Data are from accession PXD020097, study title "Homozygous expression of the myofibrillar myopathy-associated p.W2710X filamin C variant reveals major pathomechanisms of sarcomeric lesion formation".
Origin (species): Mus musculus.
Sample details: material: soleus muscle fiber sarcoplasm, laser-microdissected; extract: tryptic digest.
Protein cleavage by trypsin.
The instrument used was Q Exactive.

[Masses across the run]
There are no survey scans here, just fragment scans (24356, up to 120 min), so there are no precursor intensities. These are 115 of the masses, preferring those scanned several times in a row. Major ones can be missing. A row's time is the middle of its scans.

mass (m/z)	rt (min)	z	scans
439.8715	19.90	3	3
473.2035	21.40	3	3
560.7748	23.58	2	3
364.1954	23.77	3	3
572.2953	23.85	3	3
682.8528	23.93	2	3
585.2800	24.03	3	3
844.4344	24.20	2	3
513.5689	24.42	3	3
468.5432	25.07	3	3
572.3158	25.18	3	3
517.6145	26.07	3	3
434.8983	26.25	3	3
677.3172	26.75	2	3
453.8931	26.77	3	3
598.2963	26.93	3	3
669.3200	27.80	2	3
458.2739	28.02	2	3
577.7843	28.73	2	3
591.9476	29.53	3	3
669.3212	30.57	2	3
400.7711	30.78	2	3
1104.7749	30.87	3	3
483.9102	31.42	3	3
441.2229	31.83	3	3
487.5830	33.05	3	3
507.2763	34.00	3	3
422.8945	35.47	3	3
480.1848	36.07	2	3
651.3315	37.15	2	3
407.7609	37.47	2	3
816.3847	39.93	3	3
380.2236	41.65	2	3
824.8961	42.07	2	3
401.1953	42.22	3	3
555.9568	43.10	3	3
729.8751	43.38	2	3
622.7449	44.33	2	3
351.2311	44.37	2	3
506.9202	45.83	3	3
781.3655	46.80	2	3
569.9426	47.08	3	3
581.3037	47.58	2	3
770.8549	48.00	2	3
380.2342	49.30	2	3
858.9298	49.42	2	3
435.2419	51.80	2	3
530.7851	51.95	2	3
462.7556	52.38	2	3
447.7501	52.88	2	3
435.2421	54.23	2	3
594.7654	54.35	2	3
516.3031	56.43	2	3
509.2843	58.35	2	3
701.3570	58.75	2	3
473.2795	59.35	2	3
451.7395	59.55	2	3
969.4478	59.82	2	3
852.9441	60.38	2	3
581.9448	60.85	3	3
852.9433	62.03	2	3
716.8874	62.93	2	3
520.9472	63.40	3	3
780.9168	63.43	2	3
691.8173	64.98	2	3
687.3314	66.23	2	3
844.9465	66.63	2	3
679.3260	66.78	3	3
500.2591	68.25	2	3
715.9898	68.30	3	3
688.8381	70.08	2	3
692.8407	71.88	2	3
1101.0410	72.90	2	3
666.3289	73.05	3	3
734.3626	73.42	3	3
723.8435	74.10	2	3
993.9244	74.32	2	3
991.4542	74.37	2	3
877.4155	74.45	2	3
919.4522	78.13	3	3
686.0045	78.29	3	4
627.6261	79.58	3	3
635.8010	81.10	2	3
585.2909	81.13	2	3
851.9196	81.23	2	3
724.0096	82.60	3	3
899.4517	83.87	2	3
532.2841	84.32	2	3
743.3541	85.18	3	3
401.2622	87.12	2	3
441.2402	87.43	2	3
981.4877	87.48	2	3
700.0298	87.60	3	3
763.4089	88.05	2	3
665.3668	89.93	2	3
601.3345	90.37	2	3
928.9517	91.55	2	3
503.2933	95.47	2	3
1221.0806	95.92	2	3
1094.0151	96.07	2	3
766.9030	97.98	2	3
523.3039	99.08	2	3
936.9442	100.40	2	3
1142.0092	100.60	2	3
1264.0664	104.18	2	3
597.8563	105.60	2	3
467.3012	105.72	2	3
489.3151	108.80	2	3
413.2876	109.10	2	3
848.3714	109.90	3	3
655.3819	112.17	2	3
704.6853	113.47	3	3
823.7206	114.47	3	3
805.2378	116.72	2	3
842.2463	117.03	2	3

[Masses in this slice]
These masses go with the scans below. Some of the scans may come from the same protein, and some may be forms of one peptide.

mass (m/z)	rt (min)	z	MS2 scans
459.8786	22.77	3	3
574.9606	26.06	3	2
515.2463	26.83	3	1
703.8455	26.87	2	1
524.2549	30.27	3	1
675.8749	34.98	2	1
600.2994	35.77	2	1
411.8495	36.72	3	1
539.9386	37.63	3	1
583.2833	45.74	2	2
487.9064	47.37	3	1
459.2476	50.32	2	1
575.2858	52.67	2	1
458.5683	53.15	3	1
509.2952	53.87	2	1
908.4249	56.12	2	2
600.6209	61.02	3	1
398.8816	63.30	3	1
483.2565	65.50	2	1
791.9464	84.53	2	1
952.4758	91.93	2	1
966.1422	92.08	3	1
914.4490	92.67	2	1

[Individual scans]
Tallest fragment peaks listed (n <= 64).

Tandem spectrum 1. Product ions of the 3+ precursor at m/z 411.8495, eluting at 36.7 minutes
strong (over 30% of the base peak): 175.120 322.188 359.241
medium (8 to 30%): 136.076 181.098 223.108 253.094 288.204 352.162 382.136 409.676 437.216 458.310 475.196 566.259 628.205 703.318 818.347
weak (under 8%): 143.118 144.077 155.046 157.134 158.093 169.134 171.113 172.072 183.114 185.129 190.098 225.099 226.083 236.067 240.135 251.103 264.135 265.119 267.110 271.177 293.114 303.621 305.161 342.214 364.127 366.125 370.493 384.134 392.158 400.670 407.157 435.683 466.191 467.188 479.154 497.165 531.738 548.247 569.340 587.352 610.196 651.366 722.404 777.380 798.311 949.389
Ion assignments:
* 143.118 = int GL-CO
* 144.077 = a2
* 155.046 = b2-NH3
* 158.093 = y1-NH3
* 171.113 = int GL
* 172.072 = b2
* 175.120 = y1
* 225.099 = int DH-CO
* 253.094 = int DH
* 267.110 = int HE
* 305.161 = y2-NH3
* 322.188 = y2
* 352.162 = y5^2
* 364.127 = int DHE-H2O
* 382.136 = int DHE
* 384.134 = int MDH
* 400.670 = y6-H2O^2
* 409.676 = y6^2
* 437.216 = y3
* 466.191 = y7-H2O^2
* 475.196 = y7^2
* 497.165 = int DHED
* 531.738 = y8^2
* 548.247 = y4-H2O
* 566.259 = y4
* 703.318 = y5
* 818.347 = y6
* 949.389 = y7
Sequence: NGLMDHEDFR, very high, 99%
Protein: Alpha-actinin-2 (Actn2, Q9JI91)

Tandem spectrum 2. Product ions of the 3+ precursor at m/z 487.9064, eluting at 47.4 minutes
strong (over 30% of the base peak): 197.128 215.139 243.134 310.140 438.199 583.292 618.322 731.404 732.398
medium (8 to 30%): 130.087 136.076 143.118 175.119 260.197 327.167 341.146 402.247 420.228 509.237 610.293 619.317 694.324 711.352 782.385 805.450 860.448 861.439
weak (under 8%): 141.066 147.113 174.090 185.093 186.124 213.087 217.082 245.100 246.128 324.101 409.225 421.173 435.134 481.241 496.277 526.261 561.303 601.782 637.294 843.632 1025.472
Ion assignments:
* 130.087 = y1-NH3
* 136.076 = imm. Y
* 147.113 = y1
* 215.139 = a2
* 243.134 = b2
* 260.197 = y2
* 310.140 = int PPD
* 341.146 = int PDQ
* 420.228 = y3
* 438.199 = int PPDQ
* 509.237 = int PPDQA
* 583.292 = y4
* 601.782 = y10-NH3^2
* 610.293 = y10^2
* 637.294 = int PPDQAQ
* 694.324 = y5-NH3
* 711.352 = y5
* 782.385 = y6
* 1025.472 = y8
Sequence: ELPPDQAQYC(cam)IK, very high, 99%
Protein: Alpha-actinin-2 (Actn2, Q9JI91)

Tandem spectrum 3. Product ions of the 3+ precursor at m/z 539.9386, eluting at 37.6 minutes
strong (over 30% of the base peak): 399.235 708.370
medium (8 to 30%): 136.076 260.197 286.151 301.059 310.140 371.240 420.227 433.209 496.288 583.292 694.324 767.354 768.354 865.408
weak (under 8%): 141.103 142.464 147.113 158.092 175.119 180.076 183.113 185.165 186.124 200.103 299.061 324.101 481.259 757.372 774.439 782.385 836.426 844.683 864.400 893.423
Compared with scan 2, this peptide measures about 156.10 Da heavier. Recurring here: that scan's y1, y2, y3, y4 and y6. Shifted by that mass: scan 2's b2 to 399.235 (b3 here).
Ion assignments:
* 136.076 = imm. Y
* 147.113 = y1
* 200.103 = int QA
* 260.197 = y2
* 286.151 = b2
* 310.140 = int PPD
* 324.101 = int YC(cam)
* 371.240 = a3
* 399.235 = b3
* 420.227 = y3
* 496.288 = b4
* 583.292 = y4
* 694.324 = y5-NH3
* 708.370 = b6
* 782.385 = y6
* 836.426 = b7
* 893.423 = y7-NH3
Sequence: RELPPDQAQYC(cam)IK, very high, 99%
Protein: Alpha-actinin-2 (Actn2, Q9JI91)

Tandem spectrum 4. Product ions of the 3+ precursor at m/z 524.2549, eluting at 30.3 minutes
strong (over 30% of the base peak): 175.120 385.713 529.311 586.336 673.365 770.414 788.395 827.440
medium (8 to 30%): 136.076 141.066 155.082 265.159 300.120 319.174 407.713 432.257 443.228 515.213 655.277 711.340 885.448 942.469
Ion assignments:
* 141.066 = b2-H2O
* 155.082 = int GP
* 175.120 = y1
* 265.159 = y5^2
* 300.120 = int P(ox)GE
* 319.174 = y3
* 385.713 = y8^2
* 432.257 = y4
* 515.213 = int P(ox)GESGA
* 529.311 = y5
* 586.336 = y6
* 655.277 = b8-H2O
* 673.365 = y7
* 770.414 = y8
* 827.440 = y9
Sequence: GTP(ox)GESGAAGPSGPIGSR, very low, 35%
Protein: Collagen alpha-2(I) chain (Col1a2, Q01149), if the peptide is right

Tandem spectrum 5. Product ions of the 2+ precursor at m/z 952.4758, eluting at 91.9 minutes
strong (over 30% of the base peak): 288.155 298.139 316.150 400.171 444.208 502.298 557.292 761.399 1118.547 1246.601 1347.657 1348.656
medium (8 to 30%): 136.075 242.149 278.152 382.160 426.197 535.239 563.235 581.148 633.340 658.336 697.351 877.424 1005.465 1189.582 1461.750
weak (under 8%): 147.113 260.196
Ion assignments:
* 147.113 = y1
* 242.149 = int IQ
* 260.196 = y2
* 288.155 = a3
* 298.139 = b3-H2O
* 316.150 = b3
* 426.197 = b4-H2O
* 444.208 = b4
* 502.298 = y4
* 557.292 = b5
* 633.340 = y5
* 658.336 = b6
* 697.351 = b7-H2O
* 761.399 = y6
* 1005.465 = y8
* 1118.547 = y9
* 1189.582 = y10
* 1246.601 = y11
* 1347.657 = y12
* 1348.656 = y12 13C
Sequence: (fo)-SSIQITGALEDQMNQLK, high, 85%
Protein: Alpha-actinin-2 (Actn2, Q9JI91)

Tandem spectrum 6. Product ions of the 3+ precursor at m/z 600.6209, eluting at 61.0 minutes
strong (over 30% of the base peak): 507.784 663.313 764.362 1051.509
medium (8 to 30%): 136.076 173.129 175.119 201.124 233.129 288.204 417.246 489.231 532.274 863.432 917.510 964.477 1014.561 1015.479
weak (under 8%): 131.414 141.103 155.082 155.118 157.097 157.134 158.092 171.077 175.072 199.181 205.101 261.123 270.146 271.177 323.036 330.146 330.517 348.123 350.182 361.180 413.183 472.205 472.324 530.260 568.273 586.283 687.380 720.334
Ion assignments:
* 136.076 = imm. Y
* 158.092 = y1-NH3
* 173.129 = a2
* 175.072 = int SS
* 175.119 = y1
* 201.124 = b2
* 233.129 = int PY-CO
* 261.123 = int PY
* 270.146 = b3-H2O
* 271.177 = y2-NH3
* 288.204 = y2
* 348.123 = int TMD
* 417.246 = y3
* 472.205 = b5-NH3
* 489.231 = b5
* 532.274 = y4
* 568.273 = b6-H2O
* 586.283 = b6
* 663.313 = y5
* 764.362 = y6
* 863.432 = y7
* 964.477 = y8
* 1051.509 = y9
Sequence: ISSSNPYSTVTMDELR, very high, 99%
Protein: Alpha-actinin-2 (Actn2, Q9JI91)

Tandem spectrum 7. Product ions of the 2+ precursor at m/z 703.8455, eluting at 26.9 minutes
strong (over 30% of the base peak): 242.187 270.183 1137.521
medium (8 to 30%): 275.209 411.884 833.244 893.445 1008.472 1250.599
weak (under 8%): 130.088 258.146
Ion assignments:
* 242.187 = a3
* 258.146 = int EK
* 270.183 = b3
* 893.445 = y7
* 1137.521 = y9
* 1250.599 = y10
Sequence: VGLDEKSPQDYR, very low, 35%
Protein: Condensin complex subunit 1 (Ncapd2, Q8K2Z4), if the peptide is right

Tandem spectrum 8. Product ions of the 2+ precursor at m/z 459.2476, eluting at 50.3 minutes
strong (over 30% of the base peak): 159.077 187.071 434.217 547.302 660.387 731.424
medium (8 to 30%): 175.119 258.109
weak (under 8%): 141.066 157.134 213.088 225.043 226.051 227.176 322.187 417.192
Ion assignments:
* 159.077 = a2
* 175.119 = y1
* 187.071 = b2
* 227.176 = int LL
* 258.109 = b3
* 322.187 = y5-NH3^2
* 417.192 = y3-NH3
* 434.217 = y3
* 547.302 = y4
* 660.387 = y5
* 731.424 = y6
Sequence: DAALLC(cam)VR, very high, 99%
Protein: Outer mitochondrial transmembrane helix translocase (Atad1, Q9D5T0)

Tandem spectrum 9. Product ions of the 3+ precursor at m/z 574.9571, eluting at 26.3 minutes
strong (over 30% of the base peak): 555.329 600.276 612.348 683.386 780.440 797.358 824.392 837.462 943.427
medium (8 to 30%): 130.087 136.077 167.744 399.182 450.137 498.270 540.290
Ion assignments:
* 399.182 = b9-H2O^2
* 498.270 = y11^2
* 555.329 = y5
* 600.276 = b6
* 612.348 = y6
* 683.386 = y7
* 780.440 = y8
* 797.358 = b9-H2O
* 837.462 = y9
* 943.427 = b11
Sequence: RGSP(ox)GEAGSAGPAGPP(ox)GLR, very low, 35%
Protein: Collagen alpha-2(I) chain (Col1a2, Q01149), if the peptide is right

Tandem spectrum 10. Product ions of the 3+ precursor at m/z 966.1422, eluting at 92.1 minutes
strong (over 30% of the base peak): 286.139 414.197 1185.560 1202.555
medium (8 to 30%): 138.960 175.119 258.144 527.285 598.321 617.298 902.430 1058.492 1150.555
Ion assignments:
* 175.119 = y1
* 258.144 = a2
* 286.139 = b2
* 414.197 = b3
* 527.285 = b4
* 598.321 = b5
* 617.298 = y5
* 902.430 = y8
* 1185.560 = y21^2
* 1202.555 = y10
Sequence: (cam)-VEQIAAIAQELNELDYHDAVNVNDR, low, 40%
Protein: Alpha-actinin-2 (Actn2, Q9JI91), if the peptide is right

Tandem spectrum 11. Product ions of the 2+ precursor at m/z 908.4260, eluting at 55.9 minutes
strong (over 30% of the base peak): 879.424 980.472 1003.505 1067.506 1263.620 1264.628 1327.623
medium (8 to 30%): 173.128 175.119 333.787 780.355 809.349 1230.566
Compared with scan 6, the neutral mass is about 16.00 Da heavier. Recurring here: scan 6's y1. Shifted by that mass: scan 6's y6 to 780.355, y7 to 879.424, y8 to 980.472, y9 to 1067.506.
Ion assignments:
* 173.128 = a2
* 175.119 = y1
* 780.355 = y6
* 879.424 = y7
* 980.472 = y8
* 1003.505 = y9-CH4SO
* 1067.506 = y9
* 1230.566 = y10
* 1263.620 = y11-CH4SO
* 1264.628 = y11-CH4SO 13C
* 1327.623 = y11
Sequence: ISSSNPYSTVTM(ox)DELR, high, 90%
Protein: Alpha-actinin-2 (Actn2, Q9JI91)

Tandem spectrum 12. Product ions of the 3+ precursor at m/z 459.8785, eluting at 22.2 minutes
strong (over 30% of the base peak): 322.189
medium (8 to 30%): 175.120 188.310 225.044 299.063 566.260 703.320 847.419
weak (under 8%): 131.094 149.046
Relative to scan 1, this peptide measures about 144.09 Da heavier. Recurring here: scan 1's y1, y2, y4 and y5.
Ion assignments:
* 175.120 = y1
* 322.189 = y2
* 566.260 = y4
* 703.320 = y5
Sequence: KNGLM(ox)DHEDFR, high, 90%
Protein: Alpha-actinin-2 (Actn2, Q9JI91)

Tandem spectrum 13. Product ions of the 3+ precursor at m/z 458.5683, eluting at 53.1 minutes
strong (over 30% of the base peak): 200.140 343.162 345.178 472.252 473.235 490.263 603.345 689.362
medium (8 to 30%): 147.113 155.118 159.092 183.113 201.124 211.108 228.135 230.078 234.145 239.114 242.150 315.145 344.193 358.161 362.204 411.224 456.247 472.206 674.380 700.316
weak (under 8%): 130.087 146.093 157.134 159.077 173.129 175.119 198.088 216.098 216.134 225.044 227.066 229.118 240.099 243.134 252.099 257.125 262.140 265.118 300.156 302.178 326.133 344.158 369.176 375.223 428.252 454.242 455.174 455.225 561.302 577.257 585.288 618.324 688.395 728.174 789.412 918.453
Ion assignments:
* 130.087 = y1-NH3
* 147.113 = y1
* 200.140 = a2
* 228.135 = b2
* 302.178 = y5^2
* 428.252 = a4
* 456.247 = b4
* 585.288 = b5
* 603.345 = y5
* 789.412 = y7
* 918.453 = y8
Sequence: (cam)-VAEVEGEKVDNK, very low, 30%
Protein: Mitochondrial proton/calcium exchanger protein (Letm1, Q9Z2I0), if the peptide is right

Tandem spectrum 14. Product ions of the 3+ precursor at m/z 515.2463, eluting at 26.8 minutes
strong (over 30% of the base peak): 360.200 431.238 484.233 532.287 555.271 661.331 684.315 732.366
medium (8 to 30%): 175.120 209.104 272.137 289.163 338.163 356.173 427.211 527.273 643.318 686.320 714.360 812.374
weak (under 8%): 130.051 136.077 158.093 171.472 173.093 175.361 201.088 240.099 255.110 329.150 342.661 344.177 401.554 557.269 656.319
Ion assignments:
* 158.093 = y1-NH3
* 173.093 = int TA
* 175.120 = y1
* 201.088 = int AE
* 209.104 = b2
* 272.137 = y2-NH3
* 289.163 = y2
* 329.150 = int AEQ
* 338.163 = b3-H2O
* 342.661 = b7^2
* 356.173 = b3
* 360.200 = y3
* 427.211 = b4
* 431.238 = y4
* 484.233 = b5
* 527.273 = a6
* 532.287 = y5
* 555.271 = b6
* 643.318 = y6-H2O
* 656.319 = a7
* 661.331 = y6
* 684.315 = b7
* 714.360 = y7-H2O
* 732.366 = y7
* 812.374 = b8
Sequence: HAFAGAEQAETAANR, very high, 99%
Protein: Alpha-actinin-2 (Actn2, Q9JI91) (or a close relative)

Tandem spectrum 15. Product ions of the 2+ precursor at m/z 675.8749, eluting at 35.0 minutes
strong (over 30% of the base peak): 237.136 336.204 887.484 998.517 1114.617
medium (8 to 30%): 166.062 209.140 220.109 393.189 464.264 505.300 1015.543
Ion assignments:
* 209.140 = a2
* 237.136 = b2
* 336.204 = b3
* 464.264 = b4
* 505.300 = y5
* 887.484 = y9
* 998.517 = y10-NH3
* 1015.543 = y10
* 1114.617 = y11
Sequence: VHVQPAVDTSGIK, high, 90%
Protein: Filamin-C (Flnc, Q8VHX6)

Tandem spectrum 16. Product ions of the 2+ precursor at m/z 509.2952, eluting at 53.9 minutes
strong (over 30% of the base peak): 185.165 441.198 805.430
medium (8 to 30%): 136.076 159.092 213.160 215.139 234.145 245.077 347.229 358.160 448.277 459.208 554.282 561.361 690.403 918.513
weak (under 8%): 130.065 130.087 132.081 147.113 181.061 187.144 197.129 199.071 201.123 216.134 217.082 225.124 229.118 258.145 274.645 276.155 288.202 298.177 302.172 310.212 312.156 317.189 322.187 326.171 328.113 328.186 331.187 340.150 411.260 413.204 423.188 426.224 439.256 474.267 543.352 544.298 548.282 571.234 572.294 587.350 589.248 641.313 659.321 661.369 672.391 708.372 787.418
Ion assignments:
* 130.087 = y1-NH3
* 147.113 = y1
* 185.165 = a2
* 187.144 = int LT-CO
* 197.129 = int LT-H2O
* 201.123 = int LS
* 213.160 = b2
* 215.139 = int LT
* 216.134 = y2-H2O
* 217.082 = int DE-CO
* 229.118 = int LD
* 234.145 = y2
* 245.077 = int DE
* 302.172 = int TLS
* 328.186 = b3
* 340.150 = int LDE-H2O
* 347.229 = y3
* 358.160 = int LDE
* 448.277 = y4
* 459.208 = int DELT
* 543.352 = y5-H2O
* 561.361 = y5
* 672.391 = y6-H2O
* 690.403 = y6
* 787.418 = y7-H2O
* 805.430 = y7
* 918.513 = y8
Sequence: VLDELTLSK, very high, 99%

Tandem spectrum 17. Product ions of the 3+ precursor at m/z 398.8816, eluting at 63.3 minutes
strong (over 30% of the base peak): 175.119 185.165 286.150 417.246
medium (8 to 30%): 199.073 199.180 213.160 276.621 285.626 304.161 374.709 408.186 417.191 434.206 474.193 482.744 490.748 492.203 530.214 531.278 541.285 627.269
Ion assignments:
* 175.119 = y1
* 185.165 = a2
* 213.160 = b2
* 276.621 = y4-H2O^2
* 285.626 = y4^2
* 286.150 = y2-H2O
* 304.161 = y2
* 417.246 = y3
* 627.269 = y5
Sequence: LVILEGELER + an aluminium ion in place of three protons (+23.958 Da) (site open), high, 90%
Protein: Tropomyosin beta chain (Tpm2, P58774)

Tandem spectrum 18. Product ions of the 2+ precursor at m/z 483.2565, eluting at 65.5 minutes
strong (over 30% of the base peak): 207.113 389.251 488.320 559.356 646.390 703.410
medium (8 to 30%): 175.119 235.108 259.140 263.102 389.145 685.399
Ion assignments:
* 175.119 = y1
* 235.108 = a2
* 259.140 = y2-NH3
* 263.102 = b2
* 389.251 = y3
* 646.390 = y5
* 685.399 = y6-H2O
* 703.410 = y6
Sequence: DFGEKLTR, very high, 99%
Protein: E3 ubiquitin-protein ligase TRIM32 (Trim32, Q8CH72)

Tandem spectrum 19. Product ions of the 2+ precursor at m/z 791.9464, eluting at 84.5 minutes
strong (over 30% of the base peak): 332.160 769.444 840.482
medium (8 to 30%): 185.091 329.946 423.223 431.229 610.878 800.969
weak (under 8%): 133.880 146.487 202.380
Ion assignments:
* 185.091 = b2
* 332.160 = b3
* 423.223 = int PPLD
* 431.229 = b4
* 769.444 = y7
* 840.482 = y8
Sequence: SPFVVNVAPPLDLSK, high, 90%
Protein: Filamin-C (Flnc, Q8VHX6)

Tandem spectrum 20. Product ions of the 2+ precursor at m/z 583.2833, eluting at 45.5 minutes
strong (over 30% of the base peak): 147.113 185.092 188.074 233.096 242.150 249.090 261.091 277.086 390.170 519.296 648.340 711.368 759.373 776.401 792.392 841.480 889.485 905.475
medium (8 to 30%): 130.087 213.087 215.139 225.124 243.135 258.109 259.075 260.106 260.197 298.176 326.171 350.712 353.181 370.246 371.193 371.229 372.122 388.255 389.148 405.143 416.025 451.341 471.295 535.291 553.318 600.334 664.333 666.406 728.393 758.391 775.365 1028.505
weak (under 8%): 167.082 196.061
Ion assignments:
* 130.087 = y1-NH3
* 147.113 = y1
* 213.087 = b2-CH4SO
* 249.090 = a2
* 259.075 = b2-H2O
* 260.197 = y2
* 277.086 = b2
* 326.171 = b3-CH4SO
* 353.181 = int ELQ-H2O
* 370.246 = y3-H2O
* 371.193 = int ELQ
* 371.229 = y3-NH3
* 388.255 = y3
* 389.148 = int QEM
* 390.170 = b3
* 519.296 = y4
* 648.340 = y5
* 758.391 = y6-H2O
* 759.373 = y6-NH3
* 776.401 = y6
* 889.485 = y7
Sequence: M(ox)ELQEMQLK, very high, 99%
Protein: Tropomyosin beta chain (Tpm2, P58774)

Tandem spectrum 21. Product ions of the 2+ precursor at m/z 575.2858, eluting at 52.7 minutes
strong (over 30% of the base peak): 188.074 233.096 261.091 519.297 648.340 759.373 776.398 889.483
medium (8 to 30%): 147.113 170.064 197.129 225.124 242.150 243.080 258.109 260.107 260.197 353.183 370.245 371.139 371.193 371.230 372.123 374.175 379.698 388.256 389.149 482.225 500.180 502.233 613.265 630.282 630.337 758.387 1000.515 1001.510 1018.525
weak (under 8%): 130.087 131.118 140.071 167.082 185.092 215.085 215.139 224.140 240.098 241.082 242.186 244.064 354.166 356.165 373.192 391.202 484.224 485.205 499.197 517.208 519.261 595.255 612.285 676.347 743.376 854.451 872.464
Relative to scan 20, the neutral mass is about 16.00 Da lighter. Shared peaks include scan 20's y1, y2, y3, y4, y5, y6 and y7. Shifted by that mass: scan 20's b2 to 261.091, b3 to 374.175.
Ion assignments:
* 130.087 = y1-NH3
* 147.113 = y1
* 233.096 = a2
* 240.098 = int QE-H2O
* 242.150 = int LQ
* 242.186 = y2-H2O
* 243.080 = b2-H2O
* 258.109 = int QE
* 260.107 = int MQ
* 260.197 = y2
* 261.091 = b2
* 353.183 = int ELQ-H2O
* 356.165 = b3-H2O
* 370.245 = y3-H2O
* 371.139 = int QEM-H2O
* 371.193 = int ELQ
* 371.230 = y3-NH3
* 373.192 = int MQL
* 374.175 = b3
* 379.698 = y6-H2O^2
* 388.256 = y3
* 389.149 = int QEM
* 484.224 = b4-H2O
* 485.205 = b4-NH3
* 502.233 = b4
* 517.208 = int QEMQ
* 519.297 = y4
* 613.265 = b5-H2O
* 648.340 = y5
* 758.387 = y6-H2O
* 759.373 = y6-NH3
* 776.398 = y6
* 872.464 = y7-NH3
* 889.483 = y7
* 1000.515 = y8-H2O
* 1001.510 = y8-H2O 13C
* 1018.525 = y8
Sequence: MELQEMQLK, very high, 99%
Protein: Tropomyosin beta chain (Tpm2, P58774)

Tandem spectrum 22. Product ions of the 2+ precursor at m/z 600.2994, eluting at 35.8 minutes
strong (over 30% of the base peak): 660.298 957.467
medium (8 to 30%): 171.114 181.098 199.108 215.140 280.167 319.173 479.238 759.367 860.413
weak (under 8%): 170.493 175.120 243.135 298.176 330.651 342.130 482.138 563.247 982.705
Ion assignments:
* 171.114 = int PT-CO
* 175.120 = y1
* 181.098 = int PT-H2O
* 199.108 = int PT
* 215.140 = a2
* 243.135 = b2
* 280.167 = int PTV-H2O
* 298.176 = int PTV
* 319.173 = y3
* 330.651 = y6^2
* 342.130 = int PED
* 479.238 = y9^2
* 563.247 = y5
* 660.298 = y6
* 759.367 = y7
* 860.413 = y8
* 957.467 = y9
Sequence: LEPTVPEDSGR, very high, 99%
Protein: Basement membrane-specific heparan sulfate proteoglycan core protein (Hspg2, E9PZ16)

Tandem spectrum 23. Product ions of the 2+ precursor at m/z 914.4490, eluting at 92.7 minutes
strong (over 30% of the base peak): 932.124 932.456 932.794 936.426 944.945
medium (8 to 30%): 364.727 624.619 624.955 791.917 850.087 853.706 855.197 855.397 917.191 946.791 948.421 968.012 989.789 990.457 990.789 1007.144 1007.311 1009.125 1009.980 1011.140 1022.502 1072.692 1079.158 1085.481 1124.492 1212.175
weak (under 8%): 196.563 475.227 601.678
Ion assignments: no ion series assigned
Sequence: no reliable match

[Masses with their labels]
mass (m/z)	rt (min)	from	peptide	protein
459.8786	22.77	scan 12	KNGLM(ox)DHEDFR	Actn2
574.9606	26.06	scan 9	RGSP(ox)GEAGSAGPAGPP(ox)GLR (only a guess)	Col1a2, if the peptide is right
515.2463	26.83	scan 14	HAFAGAEQAETAANR	Actn2 (or a close relative)
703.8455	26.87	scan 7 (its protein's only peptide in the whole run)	VGLDEKSPQDYR (only a guess)	Ncapd2, if the peptide is right (rests on one peptide)
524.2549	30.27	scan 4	GTP(ox)GESGAAGPSGPIGSR (only a guess)	Col1a2, if the peptide is right
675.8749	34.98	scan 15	VHVQPAVDTSGIK	Flnc
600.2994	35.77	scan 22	LEPTVPEDSGR	Hspg2
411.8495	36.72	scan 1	NGLMDHEDFR	Actn2
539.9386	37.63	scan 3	RELPPDQAQYC(cam)IK	Actn2
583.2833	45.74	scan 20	M(ox)ELQEMQLK	Tpm2
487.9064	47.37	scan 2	ELPPDQAQYC(cam)IK	Actn2
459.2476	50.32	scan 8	DAALLC(cam)VR	Atad1
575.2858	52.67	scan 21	MELQEMQLK	Tpm2
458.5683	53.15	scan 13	(cam)-VAEVEGEKVDNK (only a guess)	Letm1, if the peptide is right
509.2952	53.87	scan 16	VLDELTLSK	-
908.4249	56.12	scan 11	ISSSNPYSTVTM(ox)DELR	Actn2
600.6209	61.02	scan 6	ISSSNPYSTVTMDELR	Actn2
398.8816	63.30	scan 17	LVILEGELER plus an aluminium ion in place of three protons (+23.958 Da), site not determined	Tpm2
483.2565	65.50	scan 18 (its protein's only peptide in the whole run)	DFGEKLTR	Trim32 (rests on one peptide)
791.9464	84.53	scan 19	SPFVVNVAPPLDLSK	Flnc
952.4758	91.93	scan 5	(fo)-SSIQITGALEDQMNQLK	Actn2
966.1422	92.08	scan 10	(cam)-VEQIAAIAQELNELDYHDAVNVNDR (only a guess)	Actn2, if the peptide is right
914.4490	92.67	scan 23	unassigned	-

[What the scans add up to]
- Scans 1, 2, 3, 5, 6, 11, 12 and 14: 7 peptides of Alpha-actinin-2 (Actn2, Q9JI91). These scans cover residues 254-268, 593-608, 663-679, 769-779 and 852-864 of its 894 residues. 1 of the peptides could also come from a close relative. Scan 10 may belong here too.
- Scans 15 and 19: 2 peptides of Filamin-C (Flnc, Q8VHX6). These scans cover residues 955-969 and 1243-1255 of its 2726 residues.
- Scans 17, 20 and 21: 2 peptides of Tropomyosin beta chain (Tpm2, P58774). These scans cover residues 141-149 and 169-178 of its 284 residues.